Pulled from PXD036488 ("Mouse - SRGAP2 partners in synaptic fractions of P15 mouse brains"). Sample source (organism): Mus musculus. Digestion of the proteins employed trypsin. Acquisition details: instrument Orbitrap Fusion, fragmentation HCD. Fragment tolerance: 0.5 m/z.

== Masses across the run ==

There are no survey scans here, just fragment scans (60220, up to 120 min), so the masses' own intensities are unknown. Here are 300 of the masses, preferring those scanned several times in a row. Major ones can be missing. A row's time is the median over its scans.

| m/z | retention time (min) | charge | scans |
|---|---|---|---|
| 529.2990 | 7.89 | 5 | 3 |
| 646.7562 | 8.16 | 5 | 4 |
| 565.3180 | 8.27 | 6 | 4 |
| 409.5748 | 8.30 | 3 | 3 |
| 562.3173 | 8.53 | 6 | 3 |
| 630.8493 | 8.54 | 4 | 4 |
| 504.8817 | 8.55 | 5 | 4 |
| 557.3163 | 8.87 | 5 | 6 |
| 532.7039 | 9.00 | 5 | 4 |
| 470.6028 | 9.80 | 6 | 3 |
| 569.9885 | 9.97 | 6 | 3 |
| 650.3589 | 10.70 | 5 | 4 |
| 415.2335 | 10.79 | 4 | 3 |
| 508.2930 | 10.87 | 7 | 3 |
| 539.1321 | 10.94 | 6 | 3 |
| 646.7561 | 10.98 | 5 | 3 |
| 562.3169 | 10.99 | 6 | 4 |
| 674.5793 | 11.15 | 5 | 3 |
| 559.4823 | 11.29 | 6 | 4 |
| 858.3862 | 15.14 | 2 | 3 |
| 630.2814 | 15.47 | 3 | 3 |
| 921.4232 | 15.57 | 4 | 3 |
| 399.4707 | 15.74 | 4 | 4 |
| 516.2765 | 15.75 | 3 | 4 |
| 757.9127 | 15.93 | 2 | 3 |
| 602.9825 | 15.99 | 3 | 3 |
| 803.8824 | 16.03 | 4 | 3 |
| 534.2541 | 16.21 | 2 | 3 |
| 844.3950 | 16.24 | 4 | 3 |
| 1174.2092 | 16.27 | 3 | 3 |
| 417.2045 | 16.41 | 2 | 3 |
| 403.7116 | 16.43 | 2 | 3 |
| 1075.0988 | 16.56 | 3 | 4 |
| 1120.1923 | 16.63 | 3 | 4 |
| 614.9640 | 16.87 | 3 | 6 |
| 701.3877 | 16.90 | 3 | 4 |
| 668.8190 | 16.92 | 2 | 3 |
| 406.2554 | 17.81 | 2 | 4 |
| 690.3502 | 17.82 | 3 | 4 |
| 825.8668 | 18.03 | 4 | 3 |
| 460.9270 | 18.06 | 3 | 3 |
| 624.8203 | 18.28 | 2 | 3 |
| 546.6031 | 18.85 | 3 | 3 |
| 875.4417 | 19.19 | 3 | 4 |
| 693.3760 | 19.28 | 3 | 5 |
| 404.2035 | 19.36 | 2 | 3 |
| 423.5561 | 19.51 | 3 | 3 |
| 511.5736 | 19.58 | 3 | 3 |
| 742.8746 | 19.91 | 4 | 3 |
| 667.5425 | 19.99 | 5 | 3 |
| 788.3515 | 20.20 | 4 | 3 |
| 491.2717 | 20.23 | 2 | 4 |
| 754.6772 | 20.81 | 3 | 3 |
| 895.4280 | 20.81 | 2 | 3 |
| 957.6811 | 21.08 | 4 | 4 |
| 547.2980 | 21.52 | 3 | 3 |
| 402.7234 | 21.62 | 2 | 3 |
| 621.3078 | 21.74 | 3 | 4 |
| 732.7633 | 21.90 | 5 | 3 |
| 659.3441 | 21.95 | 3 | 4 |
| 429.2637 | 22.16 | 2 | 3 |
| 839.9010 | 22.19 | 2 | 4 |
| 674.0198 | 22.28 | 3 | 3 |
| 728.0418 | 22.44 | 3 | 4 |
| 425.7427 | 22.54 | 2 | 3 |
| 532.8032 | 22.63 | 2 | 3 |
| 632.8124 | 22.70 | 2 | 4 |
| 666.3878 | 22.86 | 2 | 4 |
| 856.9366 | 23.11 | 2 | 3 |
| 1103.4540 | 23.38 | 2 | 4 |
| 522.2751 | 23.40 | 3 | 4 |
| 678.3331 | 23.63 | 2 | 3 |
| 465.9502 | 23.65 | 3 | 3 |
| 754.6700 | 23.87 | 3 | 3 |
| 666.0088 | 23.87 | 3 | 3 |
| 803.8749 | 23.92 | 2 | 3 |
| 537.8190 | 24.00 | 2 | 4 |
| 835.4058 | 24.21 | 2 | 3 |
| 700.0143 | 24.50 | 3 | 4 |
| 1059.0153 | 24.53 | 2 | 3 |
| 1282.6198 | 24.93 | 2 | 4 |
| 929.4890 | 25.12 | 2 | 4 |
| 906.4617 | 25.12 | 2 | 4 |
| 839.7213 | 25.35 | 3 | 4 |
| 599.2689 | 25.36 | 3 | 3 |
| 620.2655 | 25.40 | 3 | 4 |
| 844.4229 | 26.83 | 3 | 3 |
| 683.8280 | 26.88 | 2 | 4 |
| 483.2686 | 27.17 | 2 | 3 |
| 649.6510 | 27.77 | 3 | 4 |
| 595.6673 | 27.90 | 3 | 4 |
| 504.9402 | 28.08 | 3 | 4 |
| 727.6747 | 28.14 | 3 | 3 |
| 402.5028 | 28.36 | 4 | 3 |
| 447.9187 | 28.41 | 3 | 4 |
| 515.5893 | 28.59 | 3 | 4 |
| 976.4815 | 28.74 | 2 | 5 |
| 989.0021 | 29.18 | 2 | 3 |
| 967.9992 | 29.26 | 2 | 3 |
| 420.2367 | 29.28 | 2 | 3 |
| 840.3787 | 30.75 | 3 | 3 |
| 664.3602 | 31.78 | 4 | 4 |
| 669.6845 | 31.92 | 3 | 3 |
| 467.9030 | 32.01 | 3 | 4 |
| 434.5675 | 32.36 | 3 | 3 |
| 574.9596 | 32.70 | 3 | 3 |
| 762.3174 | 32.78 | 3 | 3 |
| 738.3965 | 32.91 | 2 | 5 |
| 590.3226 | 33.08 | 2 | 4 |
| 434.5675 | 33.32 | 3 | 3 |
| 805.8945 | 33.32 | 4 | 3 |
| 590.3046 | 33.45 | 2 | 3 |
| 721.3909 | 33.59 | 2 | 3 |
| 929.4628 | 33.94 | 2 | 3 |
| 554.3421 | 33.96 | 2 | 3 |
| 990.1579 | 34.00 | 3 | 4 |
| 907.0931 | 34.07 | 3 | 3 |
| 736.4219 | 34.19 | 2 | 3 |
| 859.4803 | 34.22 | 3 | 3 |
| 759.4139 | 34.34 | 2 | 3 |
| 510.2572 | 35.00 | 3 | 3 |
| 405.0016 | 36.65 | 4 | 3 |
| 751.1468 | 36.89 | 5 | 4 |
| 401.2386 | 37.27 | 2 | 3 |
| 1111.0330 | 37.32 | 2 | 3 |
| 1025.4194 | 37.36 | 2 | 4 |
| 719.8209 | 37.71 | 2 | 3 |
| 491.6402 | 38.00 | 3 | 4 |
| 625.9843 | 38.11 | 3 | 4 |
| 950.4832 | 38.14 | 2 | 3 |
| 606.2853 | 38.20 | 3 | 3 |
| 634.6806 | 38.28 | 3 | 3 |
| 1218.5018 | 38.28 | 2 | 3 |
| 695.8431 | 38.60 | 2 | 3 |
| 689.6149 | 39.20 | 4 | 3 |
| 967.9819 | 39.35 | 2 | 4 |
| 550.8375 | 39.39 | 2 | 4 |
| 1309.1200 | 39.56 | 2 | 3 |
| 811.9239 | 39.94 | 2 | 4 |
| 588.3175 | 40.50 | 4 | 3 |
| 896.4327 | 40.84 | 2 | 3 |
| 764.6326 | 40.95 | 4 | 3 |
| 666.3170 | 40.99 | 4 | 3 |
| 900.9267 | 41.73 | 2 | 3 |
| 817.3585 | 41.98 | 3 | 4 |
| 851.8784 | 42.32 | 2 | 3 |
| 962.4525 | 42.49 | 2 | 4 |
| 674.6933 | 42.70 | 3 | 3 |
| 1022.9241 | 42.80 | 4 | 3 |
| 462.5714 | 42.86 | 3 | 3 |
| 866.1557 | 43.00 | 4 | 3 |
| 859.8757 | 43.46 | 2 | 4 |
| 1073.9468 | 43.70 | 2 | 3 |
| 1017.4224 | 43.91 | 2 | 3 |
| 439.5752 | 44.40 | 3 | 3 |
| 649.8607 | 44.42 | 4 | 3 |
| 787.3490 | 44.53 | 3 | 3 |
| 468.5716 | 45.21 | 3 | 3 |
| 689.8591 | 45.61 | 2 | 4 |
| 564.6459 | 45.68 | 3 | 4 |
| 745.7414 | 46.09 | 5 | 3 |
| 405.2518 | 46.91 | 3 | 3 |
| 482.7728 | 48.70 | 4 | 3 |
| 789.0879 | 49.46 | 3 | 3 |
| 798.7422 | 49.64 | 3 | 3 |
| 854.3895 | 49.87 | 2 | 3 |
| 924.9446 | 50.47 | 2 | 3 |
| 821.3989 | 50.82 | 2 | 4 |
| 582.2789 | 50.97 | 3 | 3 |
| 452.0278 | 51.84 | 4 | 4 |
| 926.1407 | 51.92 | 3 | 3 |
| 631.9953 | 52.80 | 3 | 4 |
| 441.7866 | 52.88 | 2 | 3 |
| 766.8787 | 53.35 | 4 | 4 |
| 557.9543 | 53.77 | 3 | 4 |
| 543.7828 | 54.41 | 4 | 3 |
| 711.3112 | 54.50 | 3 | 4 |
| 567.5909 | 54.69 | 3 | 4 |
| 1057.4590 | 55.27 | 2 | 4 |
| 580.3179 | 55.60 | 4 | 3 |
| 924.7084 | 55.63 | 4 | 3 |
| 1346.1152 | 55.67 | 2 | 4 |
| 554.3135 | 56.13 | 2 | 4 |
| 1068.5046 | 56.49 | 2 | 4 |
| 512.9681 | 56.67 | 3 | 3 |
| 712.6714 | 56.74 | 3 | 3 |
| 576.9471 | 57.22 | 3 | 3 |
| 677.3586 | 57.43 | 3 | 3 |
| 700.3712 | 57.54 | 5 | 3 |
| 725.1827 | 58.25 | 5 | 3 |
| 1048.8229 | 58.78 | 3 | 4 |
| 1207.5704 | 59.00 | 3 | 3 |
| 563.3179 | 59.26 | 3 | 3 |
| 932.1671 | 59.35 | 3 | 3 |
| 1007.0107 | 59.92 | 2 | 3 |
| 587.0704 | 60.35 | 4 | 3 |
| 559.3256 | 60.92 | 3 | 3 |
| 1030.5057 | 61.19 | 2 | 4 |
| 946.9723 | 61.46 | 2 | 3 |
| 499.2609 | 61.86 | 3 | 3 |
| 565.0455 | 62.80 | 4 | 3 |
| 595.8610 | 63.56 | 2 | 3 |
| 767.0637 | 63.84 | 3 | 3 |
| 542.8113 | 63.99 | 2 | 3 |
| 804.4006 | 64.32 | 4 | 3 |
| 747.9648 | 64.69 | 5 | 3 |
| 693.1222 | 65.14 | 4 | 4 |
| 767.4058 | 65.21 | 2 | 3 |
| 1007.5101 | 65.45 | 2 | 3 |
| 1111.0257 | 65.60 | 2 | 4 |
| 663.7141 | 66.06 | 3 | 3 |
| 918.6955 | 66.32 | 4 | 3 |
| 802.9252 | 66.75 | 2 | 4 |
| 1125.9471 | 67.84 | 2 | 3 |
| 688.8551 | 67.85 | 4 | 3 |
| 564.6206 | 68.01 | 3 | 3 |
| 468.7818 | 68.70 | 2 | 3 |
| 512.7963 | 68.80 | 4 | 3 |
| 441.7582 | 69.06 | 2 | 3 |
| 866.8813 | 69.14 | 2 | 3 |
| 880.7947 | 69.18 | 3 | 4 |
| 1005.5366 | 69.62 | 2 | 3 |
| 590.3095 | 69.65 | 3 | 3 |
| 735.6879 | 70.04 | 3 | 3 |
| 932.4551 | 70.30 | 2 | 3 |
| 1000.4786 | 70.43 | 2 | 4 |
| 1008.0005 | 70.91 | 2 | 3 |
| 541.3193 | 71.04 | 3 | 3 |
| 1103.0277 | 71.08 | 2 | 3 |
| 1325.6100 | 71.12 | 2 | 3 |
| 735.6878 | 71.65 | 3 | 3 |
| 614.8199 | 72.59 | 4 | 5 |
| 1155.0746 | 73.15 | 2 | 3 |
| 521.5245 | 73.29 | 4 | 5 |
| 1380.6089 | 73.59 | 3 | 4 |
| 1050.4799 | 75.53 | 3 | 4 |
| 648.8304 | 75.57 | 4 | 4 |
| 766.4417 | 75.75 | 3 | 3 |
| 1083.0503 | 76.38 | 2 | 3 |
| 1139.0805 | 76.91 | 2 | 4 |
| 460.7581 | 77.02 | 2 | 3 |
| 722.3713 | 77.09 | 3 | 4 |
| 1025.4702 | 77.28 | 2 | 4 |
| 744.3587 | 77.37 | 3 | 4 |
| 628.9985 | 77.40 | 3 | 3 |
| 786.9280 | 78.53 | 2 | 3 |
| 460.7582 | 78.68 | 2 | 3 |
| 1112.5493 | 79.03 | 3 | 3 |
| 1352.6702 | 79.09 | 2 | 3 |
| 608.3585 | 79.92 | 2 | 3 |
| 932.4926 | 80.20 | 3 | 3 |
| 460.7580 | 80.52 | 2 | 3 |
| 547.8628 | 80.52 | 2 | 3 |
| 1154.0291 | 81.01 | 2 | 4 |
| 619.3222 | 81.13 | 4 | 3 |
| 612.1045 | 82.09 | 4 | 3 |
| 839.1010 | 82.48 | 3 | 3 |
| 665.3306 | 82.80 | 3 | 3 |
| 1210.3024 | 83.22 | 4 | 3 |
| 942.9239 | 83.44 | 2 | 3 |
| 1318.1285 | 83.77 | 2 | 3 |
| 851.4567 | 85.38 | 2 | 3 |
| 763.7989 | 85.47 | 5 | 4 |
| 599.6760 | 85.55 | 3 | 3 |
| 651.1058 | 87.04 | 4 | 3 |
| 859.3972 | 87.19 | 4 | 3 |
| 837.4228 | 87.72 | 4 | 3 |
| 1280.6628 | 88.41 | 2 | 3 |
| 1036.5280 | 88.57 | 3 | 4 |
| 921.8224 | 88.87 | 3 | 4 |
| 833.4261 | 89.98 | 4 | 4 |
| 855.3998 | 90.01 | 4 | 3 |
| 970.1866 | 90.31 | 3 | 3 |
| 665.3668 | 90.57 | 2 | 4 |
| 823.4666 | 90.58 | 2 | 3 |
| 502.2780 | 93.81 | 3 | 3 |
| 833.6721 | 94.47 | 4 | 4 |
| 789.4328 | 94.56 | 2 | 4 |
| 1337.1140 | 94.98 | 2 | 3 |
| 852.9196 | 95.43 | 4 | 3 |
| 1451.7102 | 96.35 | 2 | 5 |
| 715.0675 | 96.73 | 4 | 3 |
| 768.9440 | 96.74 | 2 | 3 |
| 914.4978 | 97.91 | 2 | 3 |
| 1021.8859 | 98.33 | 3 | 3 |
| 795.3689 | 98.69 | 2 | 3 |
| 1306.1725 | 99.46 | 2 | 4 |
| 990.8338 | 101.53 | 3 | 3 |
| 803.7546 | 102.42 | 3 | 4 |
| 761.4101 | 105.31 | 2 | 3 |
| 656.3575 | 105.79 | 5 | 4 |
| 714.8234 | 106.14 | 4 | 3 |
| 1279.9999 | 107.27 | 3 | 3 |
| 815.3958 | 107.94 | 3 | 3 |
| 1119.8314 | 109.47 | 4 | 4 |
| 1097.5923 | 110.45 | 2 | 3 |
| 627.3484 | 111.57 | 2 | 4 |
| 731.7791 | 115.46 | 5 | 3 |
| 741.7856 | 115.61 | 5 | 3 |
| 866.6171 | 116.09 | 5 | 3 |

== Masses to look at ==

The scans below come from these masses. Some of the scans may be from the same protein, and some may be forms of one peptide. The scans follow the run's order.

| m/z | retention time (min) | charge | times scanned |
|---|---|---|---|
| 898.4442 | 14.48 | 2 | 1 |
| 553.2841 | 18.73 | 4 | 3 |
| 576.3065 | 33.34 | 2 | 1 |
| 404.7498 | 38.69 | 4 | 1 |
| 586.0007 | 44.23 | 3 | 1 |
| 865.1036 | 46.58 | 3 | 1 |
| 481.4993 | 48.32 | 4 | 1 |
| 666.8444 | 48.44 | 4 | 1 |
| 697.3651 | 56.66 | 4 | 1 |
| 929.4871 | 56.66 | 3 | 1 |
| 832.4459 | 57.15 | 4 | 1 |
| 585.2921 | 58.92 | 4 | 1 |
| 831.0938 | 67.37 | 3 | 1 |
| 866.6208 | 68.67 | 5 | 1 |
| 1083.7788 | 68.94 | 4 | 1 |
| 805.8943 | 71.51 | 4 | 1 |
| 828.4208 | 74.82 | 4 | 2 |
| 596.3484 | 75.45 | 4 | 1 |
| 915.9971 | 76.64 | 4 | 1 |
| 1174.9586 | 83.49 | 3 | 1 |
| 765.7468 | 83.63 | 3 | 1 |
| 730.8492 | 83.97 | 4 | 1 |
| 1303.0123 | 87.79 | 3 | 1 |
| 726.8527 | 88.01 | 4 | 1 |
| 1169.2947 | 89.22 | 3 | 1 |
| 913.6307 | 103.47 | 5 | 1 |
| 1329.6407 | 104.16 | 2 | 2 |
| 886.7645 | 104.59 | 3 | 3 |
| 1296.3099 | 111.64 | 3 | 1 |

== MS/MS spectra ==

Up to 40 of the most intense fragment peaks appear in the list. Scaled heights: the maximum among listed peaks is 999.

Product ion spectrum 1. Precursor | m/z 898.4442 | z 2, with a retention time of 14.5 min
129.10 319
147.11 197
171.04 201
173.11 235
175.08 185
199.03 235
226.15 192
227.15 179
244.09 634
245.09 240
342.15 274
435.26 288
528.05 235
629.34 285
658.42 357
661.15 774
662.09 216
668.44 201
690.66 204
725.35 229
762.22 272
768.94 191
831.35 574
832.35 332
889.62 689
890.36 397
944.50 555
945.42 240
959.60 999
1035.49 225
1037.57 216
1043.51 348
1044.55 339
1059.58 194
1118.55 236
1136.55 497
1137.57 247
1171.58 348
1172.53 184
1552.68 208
Top candidate: ASTSDYQVISDRQTPK, 0.99
Protein: Nucleoporin NUP35 (Nup35, Q8R4R6)
Identified fragments:
- 129.10: y1-H2O
- 147.11: y1
- 226.15: y2-H2O
- 244.09: y2
- 629.34: y5
- 725.35: y12(2+) or a7
- 768.94: y13(2+)
- 831.35: y7
- 832.35: y7 13C
- 889.62: precursor-H2O(2+)
- 890.36: precursor-NH3(2+)
- 944.50: y8
- 945.42: y8 13C
- 1035.49: b10-NH3
- 1043.51: y9
- 1171.58: y10
- 1172.53: y10 13C
- 1552.68: b14

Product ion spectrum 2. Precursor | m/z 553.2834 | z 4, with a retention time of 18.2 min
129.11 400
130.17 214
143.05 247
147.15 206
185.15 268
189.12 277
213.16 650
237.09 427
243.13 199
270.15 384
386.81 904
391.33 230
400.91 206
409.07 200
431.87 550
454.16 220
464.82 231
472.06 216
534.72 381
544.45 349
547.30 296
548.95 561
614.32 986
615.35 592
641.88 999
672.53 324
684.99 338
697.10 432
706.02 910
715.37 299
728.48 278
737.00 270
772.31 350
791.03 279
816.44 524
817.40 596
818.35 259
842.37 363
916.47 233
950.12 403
Top candidate: QGLVEDLELPSTSQAWSPPR, 0.90
Protein: Chloride channel protein 2 (Clcn2, Q9R0A1)
Identified fragments:
- 185.15: y3(2+)
- 464.82: y8(2+)
- 548.95: precursor-H2O(4+)
- 641.88: b12(2+)
- 728.48: y13(2+)
- 842.37: y15(2+)

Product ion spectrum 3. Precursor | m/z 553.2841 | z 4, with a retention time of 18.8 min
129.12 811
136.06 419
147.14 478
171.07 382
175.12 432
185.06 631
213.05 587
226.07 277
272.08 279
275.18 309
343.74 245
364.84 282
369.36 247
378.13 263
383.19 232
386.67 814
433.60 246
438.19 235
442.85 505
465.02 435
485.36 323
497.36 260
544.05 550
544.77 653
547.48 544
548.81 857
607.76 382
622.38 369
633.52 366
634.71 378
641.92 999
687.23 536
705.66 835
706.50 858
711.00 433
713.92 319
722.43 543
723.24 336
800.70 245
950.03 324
Top candidate: QGLVEDLELPSTSQAWSPPR, 0.90
Protein: Chloride channel protein 2 (Clcn2, Q9R0A1)
Identified fragments:
- 185.06: y3(2+)
- 272.08: y2
- 378.13: b7(2+)
- 547.48: b10(2+)
- 548.81: precursor-H2O(4+)
- 641.92: y5 or b6

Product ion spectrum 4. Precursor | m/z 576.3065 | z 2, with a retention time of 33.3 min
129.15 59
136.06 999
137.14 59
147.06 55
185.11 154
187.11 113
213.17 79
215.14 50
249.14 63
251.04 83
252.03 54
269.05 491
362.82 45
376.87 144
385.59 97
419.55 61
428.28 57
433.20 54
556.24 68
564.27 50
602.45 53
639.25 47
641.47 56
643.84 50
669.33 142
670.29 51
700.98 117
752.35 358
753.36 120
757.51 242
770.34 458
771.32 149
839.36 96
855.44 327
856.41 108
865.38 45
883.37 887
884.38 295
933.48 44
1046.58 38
Top candidate: GGGREVITIYS, 0.90
Protein: Solute carrier family 12 member 5 (Slc12a5, Q91V14) (or a close relative)
Identified fragments:
- 136.06: imm. Y
- 251.04: y2-H2O
- 269.05: y2
- 385.59: b8(2+)
- 556.24: b6
- 669.33: b7
- 670.29: b7 13C
- 752.35: b8-H2O
- 770.34: b8
- 771.32: b8 13C
- 855.44: a9
- 865.38: b9-H2O
- 883.37: b9
- 884.38: b9 13C
- 1046.58: b10

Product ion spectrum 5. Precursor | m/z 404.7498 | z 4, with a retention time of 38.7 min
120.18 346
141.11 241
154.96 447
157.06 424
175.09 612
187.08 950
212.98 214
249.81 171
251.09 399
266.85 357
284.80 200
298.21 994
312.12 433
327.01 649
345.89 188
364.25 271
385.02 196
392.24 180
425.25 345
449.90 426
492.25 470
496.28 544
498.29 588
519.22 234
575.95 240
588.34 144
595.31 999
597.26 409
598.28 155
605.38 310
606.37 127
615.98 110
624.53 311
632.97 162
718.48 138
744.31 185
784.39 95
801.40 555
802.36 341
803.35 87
Top candidate: KLIHLIPGFTALHR, 0.99
Protein: Kinase suppressor of Ras 2 (Ksr2, Q3UVC0)
Identified fragments:
- 120.18: imm. F
- 157.06: y1-H2O
- 175.09: y1
- 312.12: y2
- 425.25: y3
- 449.90: y8(2+)
- 492.25: b4
- 496.28: y4
- 588.34: b5-NH3
- 597.26: y5
- 598.28: y5 13C
- 605.38: b5
- 606.37: b5 13C
- 718.48: b6
- 744.31: y6 or y13(2+)
- 784.39: y7-NH3
- 801.40: y7
- 802.36: y7 13C

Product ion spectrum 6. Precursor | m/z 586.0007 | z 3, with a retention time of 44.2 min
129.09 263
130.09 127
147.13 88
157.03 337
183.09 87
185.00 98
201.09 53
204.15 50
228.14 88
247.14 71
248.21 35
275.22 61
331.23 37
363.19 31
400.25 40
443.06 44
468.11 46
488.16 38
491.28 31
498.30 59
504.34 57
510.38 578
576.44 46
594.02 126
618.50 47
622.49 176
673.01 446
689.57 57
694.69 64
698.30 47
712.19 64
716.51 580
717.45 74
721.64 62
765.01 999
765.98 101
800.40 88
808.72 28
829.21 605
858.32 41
Top candidate: VGAPSTGPFLRGNTIIR, 0.99
Protein: Protein KIBRA (Wwc1, Q5SXA9)
Identified fragments:
- 129.09: a2
- 157.03: b2
- 201.09: y3(2+)
- 228.14: b3
- 510.38: y14(3+)
- 594.02: y10(2+)
- 622.49: y11(2+)
- 673.01: y12(2+) or y6
- 716.51: y13(2+)
- 765.01: y14(2+)
- 800.40: y15(2+)
- 829.21: y7 or y16(2+)

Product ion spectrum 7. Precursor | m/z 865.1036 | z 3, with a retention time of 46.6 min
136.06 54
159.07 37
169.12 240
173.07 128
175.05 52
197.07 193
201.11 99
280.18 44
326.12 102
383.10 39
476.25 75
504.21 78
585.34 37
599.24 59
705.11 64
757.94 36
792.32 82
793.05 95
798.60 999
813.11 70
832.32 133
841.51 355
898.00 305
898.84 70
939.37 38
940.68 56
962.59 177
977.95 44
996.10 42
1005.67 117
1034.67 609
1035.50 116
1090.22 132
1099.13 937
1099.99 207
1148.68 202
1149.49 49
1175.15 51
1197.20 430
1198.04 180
Top candidate: VTPVEGSEIGSETLSVSSSRDSTLR, 0.99
Protein: Phospholipid phosphatase-related protein type 4 (Plppr4, Q7TME0)
Identified fragments:
- 173.07: a2
- 175.05: y1
- 201.11: b2
- 280.18: b3-H2O
- 476.25: y4
- 599.24: y17(3+)
- 705.11: y13(2+)
- 798.60: y23(3+)
- 813.11: y15(2+)
- 832.32: y24(3+) or y16-H2O(2+)
- 841.51: y16(2+)
- 898.00: y17(2+)
- 962.59: y18(2+)
- 1034.67: y20(2+)
- 1090.22: y21-H2O(2+)
- 1099.13: y21(2+)
- 1148.68: y22(2+)
- 1197.20: y23(2+)

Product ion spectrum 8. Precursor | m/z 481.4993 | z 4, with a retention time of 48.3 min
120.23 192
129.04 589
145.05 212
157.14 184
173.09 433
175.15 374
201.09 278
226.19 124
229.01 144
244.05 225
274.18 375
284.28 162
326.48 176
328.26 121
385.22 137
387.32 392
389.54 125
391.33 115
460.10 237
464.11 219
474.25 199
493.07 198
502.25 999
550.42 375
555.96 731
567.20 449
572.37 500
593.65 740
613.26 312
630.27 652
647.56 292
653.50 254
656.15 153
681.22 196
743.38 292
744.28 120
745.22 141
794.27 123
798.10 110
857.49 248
Top candidate: GSIDRM[Oxidation]FDKNLQDLVR, 0.99
Protein: AP-3 complex subunit delta-1 (Ap3d1, O54774)
Identified fragments:
- 145.05: b2
- 157.14: y1-H2O
- 175.15: y1
- 274.18: y2
- 387.32: y3
- 502.25: y4
- 555.96: y13(3+)
- 593.65: y14(3+)
- 630.27: y5
- 647.56: b11(2+)
- 743.38: y6
- 744.28: y6 13C
- 857.49: y7

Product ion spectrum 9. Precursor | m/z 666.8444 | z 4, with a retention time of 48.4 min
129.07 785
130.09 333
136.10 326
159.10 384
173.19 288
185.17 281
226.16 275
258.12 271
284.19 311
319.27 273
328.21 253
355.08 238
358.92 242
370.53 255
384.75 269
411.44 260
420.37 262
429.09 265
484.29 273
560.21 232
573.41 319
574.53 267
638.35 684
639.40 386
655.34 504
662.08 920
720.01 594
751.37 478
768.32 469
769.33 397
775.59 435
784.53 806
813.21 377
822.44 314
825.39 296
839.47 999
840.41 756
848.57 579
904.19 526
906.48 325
Top candidate: QQRLELAQQEYQQLHAVWEHK picked at isotope +2, 0.99
Protein: Protein KIBRA (Wwc1, Q5SXA9)
Identified fragments:
- 129.07: y1-H2O
- 136.10: imm. Y
- 159.10: imm. W
- 284.19: y2
- 328.21: b5(2+)
- 384.75: b6(2+)
- 420.37: b7(2+)
- 484.29: b8(2+)
- 638.35: y10(2+)
- 655.34: b5
- 662.08: precursor-H2O(4+)
- 720.01: y11(2+)
- 768.32: b6
- 784.53: y12(2+)
- 822.44: b13(2+)
- 839.47: b7
- 848.57: y13(2+)
- 906.48: y7

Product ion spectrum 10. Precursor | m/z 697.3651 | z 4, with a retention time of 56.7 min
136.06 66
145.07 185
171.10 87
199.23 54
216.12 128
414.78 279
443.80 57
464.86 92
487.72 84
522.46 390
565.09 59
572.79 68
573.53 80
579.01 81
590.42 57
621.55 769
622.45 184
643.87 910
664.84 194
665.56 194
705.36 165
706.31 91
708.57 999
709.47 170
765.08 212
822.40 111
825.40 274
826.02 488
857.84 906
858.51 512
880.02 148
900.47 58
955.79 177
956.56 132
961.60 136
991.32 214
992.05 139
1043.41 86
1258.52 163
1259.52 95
Top candidate: SGAPPVRSIYDDISSPGLGSTPLTSRR, 0.99
Protein: Nucleoporin NUP35 (Nup35, Q8R4R6)
Identified fragments:
- 136.06: imm. Y
- 145.07: b2
- 216.12: b3
- 443.80: y13(3+)
- 487.72: y9(2+)
- 621.55: y12(2+)
- 664.84: y13(2+)
- 708.57: y14(2+)
- 822.40: y16(2+) or b16(2+)
- 857.84: y24(3+)
- 880.02: y17(2+)
- 961.60: y18(2+)
- 1258.52: b12
- 1259.52: b12 13C

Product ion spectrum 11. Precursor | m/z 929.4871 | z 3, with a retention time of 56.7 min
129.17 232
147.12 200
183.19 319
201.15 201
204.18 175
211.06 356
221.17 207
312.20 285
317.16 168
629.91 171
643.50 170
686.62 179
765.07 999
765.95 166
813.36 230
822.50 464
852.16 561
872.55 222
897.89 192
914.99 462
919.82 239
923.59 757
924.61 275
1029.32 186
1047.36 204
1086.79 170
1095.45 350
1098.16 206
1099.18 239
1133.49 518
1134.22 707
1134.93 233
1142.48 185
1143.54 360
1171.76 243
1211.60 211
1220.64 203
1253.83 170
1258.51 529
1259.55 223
Top candidate: SGAPPVRSIYDDISSPGLGSTPLTSRR, 0.60
Protein: Nucleoporin NUP35 (Nup35, Q8R4R6), if the peptide is right
Identified fragments:
- 629.91: b12(2+)
- 686.62: b13(2+)
- 765.07: y15(2+)
- 822.50: y16(2+)
- 897.89: b18-H2O(2+)
- 923.59: precursor-H2O(3+)
- 1029.32: b21(2+)
- 1134.93: b23(2+)
- 1143.54: b11
- 1258.51: b12
- 1259.55: b12 13C

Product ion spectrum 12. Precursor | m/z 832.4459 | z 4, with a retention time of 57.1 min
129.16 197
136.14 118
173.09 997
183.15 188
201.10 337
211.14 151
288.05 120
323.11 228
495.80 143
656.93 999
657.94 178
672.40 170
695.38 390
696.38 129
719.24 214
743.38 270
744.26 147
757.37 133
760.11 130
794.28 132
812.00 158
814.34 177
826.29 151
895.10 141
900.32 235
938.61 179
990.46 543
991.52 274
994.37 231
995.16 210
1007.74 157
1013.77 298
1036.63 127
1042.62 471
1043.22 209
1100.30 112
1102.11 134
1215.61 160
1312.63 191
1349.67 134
Top candidate: SISGPSVGVMEMRSPLLAGGSPPQPVVPAHKDK picked at isotope +1, 0.90
Protein: Nucleoporin NUP35 (Nup35, Q8R4R6)
Identified fragments:
- 173.09: a2
- 201.10: b2
- 288.05: b3
- 495.80: y9(2+)
- 656.93: y12(2+)
- 695.38: y6
- 696.38: y6 13C
- 757.37: y15(2+)
- 794.28: y7
- 900.32: y26(3+)
- 990.46: y9
- 991.52: y9 13C
- 1007.74: b21(2+) or y30-H2O(3+)
- 1013.77: y30(3+)
- 1042.62: y31(3+)
- 1215.61: y11
- 1312.63: y12
- 1349.67: y26(2+)

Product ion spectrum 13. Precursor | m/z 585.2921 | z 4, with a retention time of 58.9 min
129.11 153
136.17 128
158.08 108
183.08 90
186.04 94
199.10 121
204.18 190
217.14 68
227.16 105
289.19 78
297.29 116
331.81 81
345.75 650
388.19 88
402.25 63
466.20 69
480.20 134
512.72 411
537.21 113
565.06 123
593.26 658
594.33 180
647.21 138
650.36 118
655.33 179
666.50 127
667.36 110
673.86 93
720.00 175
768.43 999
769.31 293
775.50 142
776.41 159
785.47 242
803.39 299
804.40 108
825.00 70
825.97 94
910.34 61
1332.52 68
Top candidate: PRPELPLPEGWEEARDFDGK, 0.90
Protein: Protein KIBRA (Wwc1, Q5SXA9)
Identified fragments:
- 129.11: y1-H2O
- 186.04: y2-H2O
- 204.18: y2
- 297.29: b5(2+)
- 345.75: b6(2+)
- 402.25: b7(2+)
- 466.20: y4
- 480.20: b4
- 512.72: y13(3+)
- 593.26: b5
- 594.33: b5 13C
- 655.33: y11(2+)
- 720.00: y12(2+)
- 768.43: y13(2+)
- 775.50: a7
- 785.47: b7-H2O
- 803.39: b7
- 804.40: b7 13C
- 825.00: y14(2+)

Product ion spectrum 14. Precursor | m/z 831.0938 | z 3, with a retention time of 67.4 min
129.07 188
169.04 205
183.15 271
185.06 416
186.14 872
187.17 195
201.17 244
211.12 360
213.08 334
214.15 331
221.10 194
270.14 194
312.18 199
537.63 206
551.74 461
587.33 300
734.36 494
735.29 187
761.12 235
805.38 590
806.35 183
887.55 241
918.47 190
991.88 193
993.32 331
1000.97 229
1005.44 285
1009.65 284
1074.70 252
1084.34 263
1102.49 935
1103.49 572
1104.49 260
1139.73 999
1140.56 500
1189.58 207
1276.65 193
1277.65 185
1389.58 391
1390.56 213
Top candidate: NVMENSDRGVLSSPSLAFTTPIR, 0.99
Protein: Nucleoporin NUP35 (Nup35, Q8R4R6)
Identified fragments:
- 186.14: a2
- 270.14: y2-H2O
- 551.74: b10(2+) or y10(2+)
- 587.33: y5
- 734.36: y6
- 735.29: y6 13C
- 805.38: y7
- 806.35: y7 13C
- 918.47: y8
- 1000.97: y19-NH3(2+) or y19-H2O(2+)
- 1005.44: y9
- 1009.65: y19(2+)
- 1084.34: b10-H2O
- 1139.73: y21(2+)
- 1189.58: y11
- 1276.65: y12
- 1277.65: y12 13C
- 1389.58: b13 or y13

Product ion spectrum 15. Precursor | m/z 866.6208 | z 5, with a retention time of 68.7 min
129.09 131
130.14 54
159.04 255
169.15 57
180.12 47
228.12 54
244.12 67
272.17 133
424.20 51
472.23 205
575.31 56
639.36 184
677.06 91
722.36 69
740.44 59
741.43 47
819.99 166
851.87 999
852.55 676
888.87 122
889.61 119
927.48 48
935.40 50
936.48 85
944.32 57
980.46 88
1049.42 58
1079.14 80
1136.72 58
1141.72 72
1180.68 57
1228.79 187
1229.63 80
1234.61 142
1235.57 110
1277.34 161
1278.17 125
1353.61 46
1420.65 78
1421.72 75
Top candidate: KVPVPEGLDLDAWINEPPSDSESEDEKPKAIFHEEEPR, 0.90
Protein: AP-3 complex subunit delta-1 (Ap3d1, O54774)
Identified fragments:
- 159.04: imm. W
- 228.12: b2
- 272.17: y2
- 424.20: b4
- 472.23: y7(2+)
- 677.06: y11(2+)
- 851.87: y22(3+)
- 888.87: b16(2+) or y23-H2O(3+)
- 927.48: y15(2+)
- 935.40: b9
- 1079.14: y18(2+)
- 1136.72: y19(2+)
- 1228.79: y21(2+)
- 1234.61: b12
- 1235.57: b12 13C
- 1277.34: y22(2+)
- 1353.61: b36(3+)
- 1420.65: b13
- 1421.72: b13 13C

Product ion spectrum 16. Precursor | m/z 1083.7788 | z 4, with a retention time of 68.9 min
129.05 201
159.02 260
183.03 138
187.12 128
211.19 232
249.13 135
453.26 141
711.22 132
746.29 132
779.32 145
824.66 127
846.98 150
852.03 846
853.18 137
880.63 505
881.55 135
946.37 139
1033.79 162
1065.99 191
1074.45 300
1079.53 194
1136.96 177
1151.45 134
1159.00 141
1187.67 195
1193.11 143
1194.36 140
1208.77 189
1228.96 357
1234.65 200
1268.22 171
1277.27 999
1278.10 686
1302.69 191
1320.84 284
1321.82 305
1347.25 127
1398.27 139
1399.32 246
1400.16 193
Top candidate: KVPVPEGLDLDAWINEPPSDSESEDEKPKAIFHEEEPR picked at isotope +3, 0.55
Protein: AP-3 complex subunit delta-1 (Ap3d1, O54774), if the peptide is right
Identified fragments:
- 159.02: imm. W
- 211.19: b2-NH3
- 711.22: b13(2+)
- 779.32: y6-NH3
- 824.66: b15(2+)
- 852.03: y22(3+)
- 1136.96: y19(2+)
- 1228.96: y21(2+)
- 1234.65: b12
- 1268.22: y22-H2O(2+)
- 1277.27: y22(2+)

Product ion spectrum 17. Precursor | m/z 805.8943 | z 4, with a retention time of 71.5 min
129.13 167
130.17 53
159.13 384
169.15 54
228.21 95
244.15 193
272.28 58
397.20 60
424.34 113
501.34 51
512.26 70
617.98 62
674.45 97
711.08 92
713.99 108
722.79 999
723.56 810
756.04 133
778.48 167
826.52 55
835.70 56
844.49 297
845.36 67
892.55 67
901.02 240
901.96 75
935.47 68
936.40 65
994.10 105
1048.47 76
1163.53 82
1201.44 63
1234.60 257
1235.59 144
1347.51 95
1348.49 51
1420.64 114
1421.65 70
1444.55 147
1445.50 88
Relative to scan 15, this peptide measures about 1108.52 Da lighter. Recurring here: that scan's b2, b4, b9, b12 and b13. Moved by the same mass, divided by the ion's charge: scan 15's y21(2+) to 674.45 (y12(2+) here), y22(2+) to 722.79 (y13(2+) here).
Top candidate: KVPVPEGLDLDAWINEPPSDSESEDEKPK, 0.90
Protein: AP-3 complex subunit delta-1 (Ap3d1, O54774)
Identified fragments:
- 129.13: y1-H2O
- 159.13: imm. W
- 228.21: b2
- 244.15: y2
- 424.34: b4
- 501.34: y4
- 617.98: b12(2+)
- 674.45: y12(2+)
- 711.08: b13(2+)
- 722.79: y13(2+)
- 778.48: y14-H2O(2+)
- 844.49: y15(2+)
- 901.02: y16(2+) or y24(3+)
- 935.47: b9
- 994.10: y17(2+)
- 1163.53: b11 or y10
- 1201.44: y21(2+)
- 1234.60: b12
- 1235.59: b12 13C
- 1347.51: y12
- 1348.49: y12 13C
- 1420.64: b13
- 1421.65: b13 13C
- 1444.55: y13
- 1445.50: y13 13C

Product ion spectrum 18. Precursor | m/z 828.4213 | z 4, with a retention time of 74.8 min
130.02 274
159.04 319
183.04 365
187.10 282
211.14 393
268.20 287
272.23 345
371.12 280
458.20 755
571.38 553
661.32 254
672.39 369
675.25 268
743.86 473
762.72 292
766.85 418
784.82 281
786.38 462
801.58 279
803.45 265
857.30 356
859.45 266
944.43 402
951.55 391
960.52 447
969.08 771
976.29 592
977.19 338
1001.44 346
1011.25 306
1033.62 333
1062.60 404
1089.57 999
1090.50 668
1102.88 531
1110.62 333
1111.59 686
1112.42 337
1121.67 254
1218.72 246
Top candidate: SFFVGHGPFLPSTPPVHTEANFSANTLSVPR, 0.99
Protein: Kinase suppressor of Ras 2 (Ksr2, Q3UVC0)
Identified fragments:
- 272.23: y2
- 371.12: y3
- 458.20: y4
- 571.38: y5
- 672.39: y6
- 675.25: b6
- 784.82: b15(2+)
- 786.38: y7
- 857.30: y8
- 944.43: y9
- 969.08: y18(2+)
- 976.29: b9
- 977.19: b9 13C
- 1089.57: b10
- 1090.50: b10 13C
- 1110.62: b21(2+)
- 1111.59: y21(2+)
- 1218.72: b23-H2O(2+)

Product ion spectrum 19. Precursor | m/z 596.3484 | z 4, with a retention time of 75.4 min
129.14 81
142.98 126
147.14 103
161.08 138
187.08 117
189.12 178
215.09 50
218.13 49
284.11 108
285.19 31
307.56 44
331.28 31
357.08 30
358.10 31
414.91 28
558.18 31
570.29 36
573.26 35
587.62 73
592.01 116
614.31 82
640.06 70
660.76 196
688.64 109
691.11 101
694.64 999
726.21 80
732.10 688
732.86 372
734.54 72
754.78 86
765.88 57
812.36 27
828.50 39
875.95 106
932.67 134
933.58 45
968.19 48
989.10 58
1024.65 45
Top candidate: STITSREVQTAVRLLLPGELAK, 0.99
Protein: H2B.U histone 2 (H2bu2, Q9D2U9) (or a close relative)
Identified fragments:
- 129.14: y1-H2O
- 147.14: y1
- 161.08: a2
- 189.12: b2
- 218.13: y2
- 284.11: b3-H2O
- 331.28: y3
- 592.01: precursor-H2O(4+)
- 614.31: y6
- 660.76: y18(3+)
- 688.64: y19-H2O(3+)
- 691.11: y13(2+)
- 694.64: y19(3+)
- 732.10: y20(3+)
- 754.78: y14(2+)
- 765.88: y21(3+)
- 828.50: b15(2+)
- 875.95: b16-H2O(2+)

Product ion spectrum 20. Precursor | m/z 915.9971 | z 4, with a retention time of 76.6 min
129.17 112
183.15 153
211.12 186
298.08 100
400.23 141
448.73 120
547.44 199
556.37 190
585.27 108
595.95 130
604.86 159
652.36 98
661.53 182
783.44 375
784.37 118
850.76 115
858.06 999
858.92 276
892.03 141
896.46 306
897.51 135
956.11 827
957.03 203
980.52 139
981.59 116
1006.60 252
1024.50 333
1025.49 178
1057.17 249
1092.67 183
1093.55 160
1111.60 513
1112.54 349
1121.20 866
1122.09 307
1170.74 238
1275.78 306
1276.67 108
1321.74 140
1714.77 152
Top candidate: RQANISLLQSPLVGATTPVPGQSMFSPANIGQPRK, 0.90
Protein: Nucleoporin NUP35 (Nup35, Q8R4R6)
Identified fragments:
- 129.17: a1 or y1-H2O
- 400.23: y3
- 448.73: b8(2+)
- 547.44: b10-H2O(2+)
- 556.37: b10(2+)
- 585.27: y5
- 595.95: b11-H2O(2+)
- 604.86: b11(2+)
- 652.36: b6-H2O or b12-H2O(2+)
- 661.53: b12(2+)
- 783.44: b7
- 784.37: b7 13C
- 850.76: y25(3+)
- 858.06: y16(2+)
- 896.46: b8
- 897.51: b8 13C
- 956.11: y18(2+)
- 980.52: y9
- 1006.60: y19(2+) or b9-H2O
- 1024.50: b9
- 1025.49: b9 13C
- 1057.17: y20(2+)
- 1092.67: y21(2+)
- 1111.60: b10
- 1112.54: b10 13C
- 1121.20: y22(2+)
- 1170.74: y23(2+)
- 1275.78: y25(2+)
- 1321.74: b12
- 1714.77: y16

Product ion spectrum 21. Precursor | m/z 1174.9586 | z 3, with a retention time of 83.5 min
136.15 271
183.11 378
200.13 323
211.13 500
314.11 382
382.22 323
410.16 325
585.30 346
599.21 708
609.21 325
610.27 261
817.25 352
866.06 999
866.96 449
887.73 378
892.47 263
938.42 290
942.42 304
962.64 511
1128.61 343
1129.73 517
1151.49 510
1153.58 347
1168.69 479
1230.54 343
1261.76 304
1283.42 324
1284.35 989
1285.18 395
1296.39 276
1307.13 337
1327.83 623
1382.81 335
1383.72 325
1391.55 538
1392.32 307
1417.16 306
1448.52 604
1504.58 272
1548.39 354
Top candidate: QANISLLQSPLVGATTPVPGQSM[Oxidation]FSPAN[Deamidated]IGQPRK picked at isotope +1, 0.45; or QANISLLQSPLVGATTPVPGQSM[Oxidation]FSPANIGQPRK picked at isotope +2, 0.25; or QANISLLQSPLVGATTPVPGQ[Deamidated]SM[Oxidation]FSPANIGQPRK picked at isotope +1, 0.15
The 1 Da shift has two readings: isotope or deamidation.
Protein: Nucleoporin NUP35 (Nup35, Q8R4R6)
Identified fragments for the leading candidate:
- 200.13: b2
- 314.11: b3
- 382.22: y3-H2O
- 585.30: y5
- 938.42: b9-NH3
- 1129.73: y22(2+)
- 1168.69: precursor-H2O(3+)
- 1284.35: y25(2+)
- 1327.83: y26(2+)
- 1391.55: y27(2+)
- 1448.52: y28(2+)
- 1504.58: y29(2+)
- 1548.39: y30(2+)

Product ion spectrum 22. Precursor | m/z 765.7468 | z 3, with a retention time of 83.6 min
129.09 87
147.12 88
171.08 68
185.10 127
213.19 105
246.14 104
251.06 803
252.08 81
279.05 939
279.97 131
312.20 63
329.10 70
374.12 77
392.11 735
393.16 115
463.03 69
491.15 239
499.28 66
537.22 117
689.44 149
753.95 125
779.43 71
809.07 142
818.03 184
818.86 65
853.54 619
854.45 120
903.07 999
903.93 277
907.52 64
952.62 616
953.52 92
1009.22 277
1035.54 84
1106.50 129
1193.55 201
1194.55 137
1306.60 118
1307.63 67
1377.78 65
Top candidate: DYLVVAQEALSAQKEIYQVK, 0.99
Protein: Protein KIBRA (Wwc1, Q5SXA9)
Identified fragments:
- 129.09: y1-H2O
- 147.12: y1
- 246.14: y2
- 251.06: a2
- 279.05: b2
- 392.11: b3
- 393.16: b3 13C
- 491.15: b4
- 537.22: y4
- 689.44: y12(2+)
- 753.95: y13(2+)
- 779.43: y6
- 809.07: y14-H2O(2+)
- 818.03: y14(2+)
- 853.54: y15(2+)
- 903.07: y16(2+)
- 907.52: y7
- 952.62: y17(2+)
- 1009.22: y18(2+)
- 1035.54: y8
- 1106.50: y9
- 1193.55: y10
- 1194.55: y10 13C
- 1306.60: y11
- 1307.63: y11 13C
- 1377.78: y12

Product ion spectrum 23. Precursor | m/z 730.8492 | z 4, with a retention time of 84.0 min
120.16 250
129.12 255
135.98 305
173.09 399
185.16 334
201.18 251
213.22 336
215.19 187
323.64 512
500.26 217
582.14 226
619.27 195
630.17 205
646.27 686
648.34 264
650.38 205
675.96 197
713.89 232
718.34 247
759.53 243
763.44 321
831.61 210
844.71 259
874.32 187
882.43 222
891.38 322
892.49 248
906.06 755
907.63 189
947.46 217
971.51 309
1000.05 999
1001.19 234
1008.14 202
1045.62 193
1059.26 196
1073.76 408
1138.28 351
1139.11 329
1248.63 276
Top candidate: RVTYVVLDEADRMFDMGFEPQVM[Oxidation]R, 0.90
Protein: Probable ATP-dependent RNA helicase DDX46 (Ddx46, Q569Z5)
Identified fragments:
- 120.16: imm. F
- 135.98: imm. Y
- 323.64: y5(2+)
- 619.27: b5
- 646.27: y5
- 648.34: b16(3+)
- 718.34: b6
- 831.61: b7
- 906.06: b15(2+)
- 971.51: b16(2+)
- 1000.05: b17(2+)
- 1045.62: y17(2+)
- 1073.76: b18(2+)
- 1138.28: b19(2+)

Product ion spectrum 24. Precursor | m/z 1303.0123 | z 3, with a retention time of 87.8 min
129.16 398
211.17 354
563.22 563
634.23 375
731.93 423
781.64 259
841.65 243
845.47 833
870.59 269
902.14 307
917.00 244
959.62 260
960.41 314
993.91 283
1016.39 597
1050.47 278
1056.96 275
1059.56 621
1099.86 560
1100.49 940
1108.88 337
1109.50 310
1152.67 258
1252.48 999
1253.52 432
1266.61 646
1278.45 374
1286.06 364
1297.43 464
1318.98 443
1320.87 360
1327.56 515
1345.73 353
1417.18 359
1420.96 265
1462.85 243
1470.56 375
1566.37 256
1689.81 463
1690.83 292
Top candidate: RYQDAPGVEHIPVVQIDLSVPLKVPGMPMSDQYVK picked at isotope +1, 0.55; or RYQDAPGVEHIPVVQIDLSVPLKVPGMPMSDQ[Deamidated]YVK, 0.20
Protein: AP-3 complex subunit delta-1 (Ap3d1, O54774), if the peptide is right
Identified fragments for the leading candidate:
- 129.16: a1 or y1-H2O
- 563.22: b4
- 634.23: b5
- 731.93: b13(2+)
- 781.64: b14(2+)
- 845.47: b15(2+) or y15(2+)
- 902.14: b16(2+)
- 959.62: b17(2+)
- 1016.39: b9
- 1050.47: b19-H2O(2+)
- 1056.96: b29(3+)
- 1059.56: b19(2+)
- 1108.88: y20(2+) or b20(2+)
- 1252.48: y11
- 1253.52: y11 13C
- 1266.61: b11
- 1278.45: b23(2+)
- 1320.87: y24(2+)
- 1327.56: b24(2+)
- 1462.85: b13
- 1470.56: b27(2+)
- 1689.81: y15 or b15

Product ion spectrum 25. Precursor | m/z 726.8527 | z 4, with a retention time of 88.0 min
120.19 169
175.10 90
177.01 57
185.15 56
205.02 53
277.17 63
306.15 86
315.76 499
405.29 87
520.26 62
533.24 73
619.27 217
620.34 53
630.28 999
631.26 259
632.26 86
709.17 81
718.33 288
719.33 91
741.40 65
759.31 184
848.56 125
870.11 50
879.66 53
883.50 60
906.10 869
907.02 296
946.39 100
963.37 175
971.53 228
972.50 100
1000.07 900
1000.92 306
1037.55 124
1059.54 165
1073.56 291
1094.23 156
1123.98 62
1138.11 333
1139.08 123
Compared with scan 23, this peptide measures about 15.99 Da lighter. Shared peaks include that scan's b5, b6, b15(2+), b16(2+), b17(2+), b18(2+) and b19(2+). Moved by the same mass, divided by the ion's charge: scan 23's y5 to 630.28, y5(2+) to 315.76, y17(2+) to 1037.55.
Top candidate: RVTYVVLDEADRMFDMGFEPQVMR, 0.99
Protein: Probable ATP-dependent RNA helicase DDX46 (Ddx46, Q569Z5)
Identified fragments:
- 175.10: y1
- 306.15: y2
- 315.76: y5(2+)
- 405.29: y3
- 520.26: b4
- 533.24: y4
- 619.27: b5
- 620.34: b5 13C
- 630.28: y5
- 709.17: b12(2+)
- 718.33: b6
- 719.33: b6 13C
- 741.40: y6-H2O
- 759.31: y6
- 848.56: b14(2+)
- 879.66: y14(2+)
- 906.10: b15(2+)
- 946.39: b8 or y8-NH3
- 963.37: y8
- 971.53: b16(2+)
- 1000.07: b17(2+)
- 1037.55: y17(2+)
- 1073.56: b18(2+)
- 1094.23: y18(2+) or y9
- 1138.11: b19(2+)

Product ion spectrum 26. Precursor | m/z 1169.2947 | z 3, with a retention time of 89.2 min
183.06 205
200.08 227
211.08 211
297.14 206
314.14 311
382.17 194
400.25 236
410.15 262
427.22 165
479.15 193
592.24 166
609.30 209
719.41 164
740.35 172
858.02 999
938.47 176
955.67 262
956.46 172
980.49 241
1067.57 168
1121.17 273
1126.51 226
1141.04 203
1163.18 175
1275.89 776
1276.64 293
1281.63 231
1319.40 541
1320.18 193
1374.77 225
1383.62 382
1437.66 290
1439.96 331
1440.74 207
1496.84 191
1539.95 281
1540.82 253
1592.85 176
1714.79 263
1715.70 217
Top candidate: QANISLLQSPLVGATTPVPGQSMFSPANIGQPRK picked at isotope +1, 0.85
Protein: Nucleoporin NUP35 (Nup35, Q8R4R6)
Identified fragments:
- 183.06: b2-NH3
- 200.08: b2
- 297.14: b3-NH3
- 314.14: b3
- 382.17: y3-H2O
- 400.25: y3
- 410.15: b4-NH3
- 427.22: b4
- 609.30: b6-H2O
- 740.35: b7
- 858.02: y16(2+)
- 938.47: b9-NH3
- 980.49: y9
- 1067.57: y10
- 1121.17: y22(2+)
- 1126.51: y33(3+)
- 1163.18: precursor-H2O(3+)
- 1275.89: y25(2+)
- 1319.40: y26(2+)
- 1374.77: b14-H2O
- 1383.62: y27(2+)
- 1439.96: y28(2+)
- 1539.95: y30(2+)
- 1592.85: b32-H2O(2+)
- 1714.79: y16
- 1715.70: y16 13C

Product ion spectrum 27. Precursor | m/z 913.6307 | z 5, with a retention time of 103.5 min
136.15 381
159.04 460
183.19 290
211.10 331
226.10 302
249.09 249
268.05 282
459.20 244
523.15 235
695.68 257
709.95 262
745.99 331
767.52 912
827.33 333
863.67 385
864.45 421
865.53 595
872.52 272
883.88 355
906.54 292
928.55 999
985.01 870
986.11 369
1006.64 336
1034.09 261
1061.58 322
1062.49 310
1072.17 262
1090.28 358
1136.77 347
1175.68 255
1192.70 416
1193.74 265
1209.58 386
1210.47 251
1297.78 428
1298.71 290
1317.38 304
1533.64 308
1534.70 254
Top candidate: DRYTKPLTFADCISDELPLGWEEAYDPQVGDYFIDHNTK picked at isotope +2, 0.90
Protein: Protein KIBRA (Wwc1, Q5SXA9)
Identified fragments:
- 136.15: imm. Y
- 159.04: imm. W
- 745.99: b20(3+)
- 767.52: y13(2+)
- 865.53: y22(3+)
- 906.54: y15(2+)
- 928.55: b16(2+)
- 985.01: b17(2+)
- 1006.64: y17(2+)
- 1090.28: b19(2+)
- 1175.68: b10-H2O
- 1192.70: y20(2+)
- 1209.58: y10
- 1210.47: y10 13C
- 1297.78: y22(2+)
- 1317.38: b34(3+)
- 1533.64: y13
- 1534.70: y13 13C

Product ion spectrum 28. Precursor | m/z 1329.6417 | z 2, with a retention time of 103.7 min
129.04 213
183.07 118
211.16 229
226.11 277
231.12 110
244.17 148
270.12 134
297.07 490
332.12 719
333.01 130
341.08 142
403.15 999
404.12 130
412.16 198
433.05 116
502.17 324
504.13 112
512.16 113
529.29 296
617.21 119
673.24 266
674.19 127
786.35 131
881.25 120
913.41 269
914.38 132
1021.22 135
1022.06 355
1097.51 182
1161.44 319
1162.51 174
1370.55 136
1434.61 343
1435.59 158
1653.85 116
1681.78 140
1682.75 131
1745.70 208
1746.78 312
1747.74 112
Top candidate: [Acetyl]-AAFAVDPQAPTLGSEPMM[Oxidation]LGSPTSPK, 0.50; or [Acetyl]-AAFAVDPQAPTLGSEPM[Oxidation]MLGSPTSPK, 0.40
The doubt is over which residue is modified.
Protein: Nucleoporin NUP35 (Nup35, Q8R4R6)
Identified fragments for the leading candidate:
- 129.04: y1-H2O
- 226.11: y2-H2O
- 244.17: y2
- 332.12: b3
- 403.15: b4
- 404.12: b4 13C
- 502.17: b5
- 512.16: y5-NH3
- 529.29: y5
- 617.21: b6
- 673.24: y7
- 674.19: y7 13C
- 786.35: y8
- 913.41: b9
- 914.38: b9 13C
- 1161.44: y11
- 1162.51: y11 13C
- 1434.61: y14
- 1435.59: y14 13C
- 1745.70: y17

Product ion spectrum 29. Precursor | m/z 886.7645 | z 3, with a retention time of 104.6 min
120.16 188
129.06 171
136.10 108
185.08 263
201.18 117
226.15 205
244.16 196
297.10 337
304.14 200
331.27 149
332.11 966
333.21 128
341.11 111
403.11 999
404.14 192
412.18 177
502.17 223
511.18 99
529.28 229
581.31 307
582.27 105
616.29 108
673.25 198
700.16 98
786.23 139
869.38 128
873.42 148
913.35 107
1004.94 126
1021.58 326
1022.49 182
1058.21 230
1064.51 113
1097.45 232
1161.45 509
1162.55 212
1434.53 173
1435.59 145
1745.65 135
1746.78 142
Top candidate: [Acetyl]-AAFAVDPQAPTLGSEPMM[Oxidation]LGSPTSPK, 0.70; or [Acetyl]-AAFAVDPQAPTLGSEPM[Oxidation]MLGSPTSPK, 0.30
The doubt is over which residue is modified.
Protein: Nucleoporin NUP35 (Nup35, Q8R4R6)
Identified fragments for the leading candidate:
- 120.16: imm. F
- 129.06: y1-H2O
- 185.08: b2
- 226.15: y2-H2O
- 244.16: y2
- 304.14: a3
- 331.27: y3
- 332.11: b3
- 403.11: b4
- 404.14: b4 13C
- 502.17: b5
- 511.18: y5-H2O
- 529.28: y5
- 581.31: y11(2+)
- 616.29: y6
- 673.25: y7
- 786.23: y8
- 873.42: y17(2+)
- 913.35: b9
- 1021.58: y20(2+)
- 1064.51: y10
- 1161.45: y11
- 1162.55: y11 13C
- 1434.53: y14
- 1435.59: y14 13C
- 1745.65: y17
- 1746.78: y17 13C

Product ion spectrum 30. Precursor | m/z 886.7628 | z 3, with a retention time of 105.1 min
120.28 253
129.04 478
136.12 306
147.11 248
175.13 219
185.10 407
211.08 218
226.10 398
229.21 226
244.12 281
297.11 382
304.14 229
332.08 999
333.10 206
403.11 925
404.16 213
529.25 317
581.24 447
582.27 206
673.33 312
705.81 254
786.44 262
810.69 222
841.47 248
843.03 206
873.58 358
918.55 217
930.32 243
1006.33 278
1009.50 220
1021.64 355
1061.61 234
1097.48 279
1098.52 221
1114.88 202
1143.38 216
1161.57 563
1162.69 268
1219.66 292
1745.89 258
Top candidate: [Acetyl]-AAFAVDPQAPTLGSEPMM[Oxidation]LGSPTSPK, 0.60; or [Acetyl]-AAFAVDPQAPTLGSEPM[Oxidation]MLGSPTSPK, 0.30
The doubt is over which residue is modified.
Protein: Nucleoporin NUP35 (Nup35, Q8R4R6)
Identified fragments for the leading candidate:
- 129.04: y1-H2O
- 147.11: y1
- 185.10: b2
- 226.10: y2-H2O
- 244.12: y2
- 304.14: a3
- 332.08: b3
- 403.11: b4
- 404.16: b4 13C
- 529.25: y5
- 581.24: y11(2+)
- 673.33: y7
- 786.44: y8
- 873.58: y17(2+)
- 1021.64: y20(2+)
- 1161.57: y11
- 1162.69: y11 13C
- 1745.89: y17

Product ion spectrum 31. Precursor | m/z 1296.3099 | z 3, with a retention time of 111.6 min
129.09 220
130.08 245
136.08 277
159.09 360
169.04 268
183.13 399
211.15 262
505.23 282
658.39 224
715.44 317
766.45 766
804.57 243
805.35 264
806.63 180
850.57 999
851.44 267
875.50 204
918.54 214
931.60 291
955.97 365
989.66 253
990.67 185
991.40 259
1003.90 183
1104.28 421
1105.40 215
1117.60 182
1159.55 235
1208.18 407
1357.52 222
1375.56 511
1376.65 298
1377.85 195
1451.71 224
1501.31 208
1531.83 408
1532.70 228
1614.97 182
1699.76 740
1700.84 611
Top candidate: KGEDLDFWLSTT[Phospho]PPPAAAPIPAPSTEELAASTITSPK, 0.50; or KGEDLDFWLS[Phospho]TTPPPAAAPIPAPSTEELAASTITSPK, 0.20; or KGEDLDFWLST[Phospho]TPPPAAAPIPAPSTEELAASTITSPK, 0.15
The doubt is over which residue is modified.
Protein: AP-3 complex subunit delta-1 (Ap3d1, O54774)
Identified fragments for the leading candidate:
- 129.09: y1-H2O
- 130.08: y1-NH3
- 159.09: imm. W
- 169.04: b2-NH3
- 658.39: b6
- 715.44: y7-H2O
- 766.45: y15(2+)
- 804.57: y8
- 805.35: b7
- 850.57: y17(2+)
- 875.50: y9
- 918.54: b16(2+)
- 955.97: y19(2+)
- 989.66: b18(2+)
- 991.40: b8
- 1104.28: b9
- 1105.40: b9 13C
- 1117.60: y11
- 1159.55: y24(2+)
- 1375.56: b12-H3PO4
- 1376.65: b12-H3PO4 13C
- 1531.83: y15
- 1532.70: y15 13C
- 1699.76: y17
- 1700.84: y17 13C

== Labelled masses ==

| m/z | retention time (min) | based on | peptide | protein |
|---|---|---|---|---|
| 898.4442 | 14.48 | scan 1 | ASTSDYQVISDRQTPK | Nup35 |
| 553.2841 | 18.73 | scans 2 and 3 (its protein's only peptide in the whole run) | QGLVEDLELPSTSQAWSPPR | Clcn2 (rests on one peptide) |
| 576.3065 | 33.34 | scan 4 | GGGREVITIYS | Slc12a5 (or a close relative) |
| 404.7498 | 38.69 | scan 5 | KLIHLIPGFTALHR | Ksr2 |
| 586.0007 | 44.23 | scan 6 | VGAPSTGPFLRGNTIIR | Wwc1 |
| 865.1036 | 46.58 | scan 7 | VTPVEGSEIGSETLSVSSSRDSTLR | Plppr4 |
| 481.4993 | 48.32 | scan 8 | GSIDRM[Oxidation]FDKNLQDLVR | Ap3d1 |
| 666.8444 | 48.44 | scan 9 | QQRLELAQQEYQQLHAVWEHK picked at isotope +2 | Wwc1 |
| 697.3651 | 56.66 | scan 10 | SGAPPVRSIYDDISSPGLGSTPLTSRR | Nup35 |
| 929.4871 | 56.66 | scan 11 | SGAPPVRSIYDDISSPGLGSTPLTSRR (uncertain) | Nup35, if the peptide is right |
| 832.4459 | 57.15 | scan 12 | SISGPSVGVMEMRSPLLAGGSPPQPVVPAHKDK picked at isotope +1 | Nup35 |
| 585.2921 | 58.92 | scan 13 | PRPELPLPEGWEEARDFDGK | Wwc1 |
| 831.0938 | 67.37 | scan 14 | NVMENSDRGVLSSPSLAFTTPIR | Nup35 |
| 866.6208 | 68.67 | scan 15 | KVPVPEGLDLDAWINEPPSDSESEDEKPKAIFHEEEPR | Ap3d1 |
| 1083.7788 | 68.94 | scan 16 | KVPVPEGLDLDAWINEPPSDSESEDEKPKAIFHEEEPR picked at isotope +3 (uncertain) | Ap3d1, if the peptide is right |
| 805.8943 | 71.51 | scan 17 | KVPVPEGLDLDAWINEPPSDSESEDEKPK | Ap3d1 |
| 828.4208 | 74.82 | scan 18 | SFFVGHGPFLPSTPPVHTEANFSANTLSVPR | Ksr2 |
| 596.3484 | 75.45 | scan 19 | STITSREVQTAVRLLLPGELAK | H2bu2 (or a close relative) |
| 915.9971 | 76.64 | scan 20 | RQANISLLQSPLVGATTPVPGQSMFSPANIGQPRK | Nup35 |
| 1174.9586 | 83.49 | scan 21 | QANISLLQSPLVGATTPVPGQSM[Oxidation]FSPAN[Deamidated]IGQPRK picked at isotope +1 (uncertain) | Nup35 |
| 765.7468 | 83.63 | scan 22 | DYLVVAQEALSAQKEIYQVK | Wwc1 |
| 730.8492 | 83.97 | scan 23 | RVTYVVLDEADRMFDMGFEPQVM[Oxidation]R | Ddx46 |
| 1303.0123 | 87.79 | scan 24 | RYQDAPGVEHIPVVQIDLSVPLKVPGMPMSDQYVK picked at isotope +1 (uncertain) | Ap3d1, if the peptide is right |
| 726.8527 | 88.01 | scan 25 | RVTYVVLDEADRMFDMGFEPQVMR | Ddx46 |
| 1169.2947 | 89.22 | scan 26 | QANISLLQSPLVGATTPVPGQSMFSPANIGQPRK picked at isotope +1 | Nup35 |
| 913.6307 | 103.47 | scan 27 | DRYTKPLTFADCISDELPLGWEEAYDPQVGDYFIDHNTK picked at isotope +2 | Wwc1 |
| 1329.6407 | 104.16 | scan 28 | [Acetyl]-AAFAVDPQAPTLGSEPMM[Oxidation]LGSPTSPK (site uncertain) | Nup35 |
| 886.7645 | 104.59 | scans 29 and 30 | [Acetyl]-AAFAVDPQAPTLGSEPMM[Oxidation]LGSPTSPK (site uncertain) | Nup35 |
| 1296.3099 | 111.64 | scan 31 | KGEDLDFWLSTT[Phospho]PPPAAAPIPAPSTEELAASTITSPK (site uncertain) | Ap3d1 |

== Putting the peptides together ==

- Scans 1, 10, 12, 14, 20, 21, 26, 28, 29 and 30: 7 peptides of Nucleoporin NUP35 (Nup35, Q8R4R6). These scans cover residues 2-27, 53-146, 246-268 and 294-309 of its 325 residues. Scan 11 may belong here too.
- Scans 5 and 18: 2 peptides of Kinase suppressor of Ras 2 (Ksr2, Q3UVC0). These scans cover residues 298-311 and 368-398 of its 951 residues.
- Scans 6, 9, 13, 22 and 27: 5 peptides of Protein KIBRA (Wwc1, Q5SXA9). These scans cover residues 2-21, 39-77, 98-138 and 902-918 of its 1104 residues.
- Scans 8, 15, 17 and 31: 4 peptides of AP-3 complex subunit delta-1 (Ap3d1, O54774). These scans cover residues 8-23, 614-651 and 859-895 of its 1199 residues. Scans 16 and 24 may belong here too.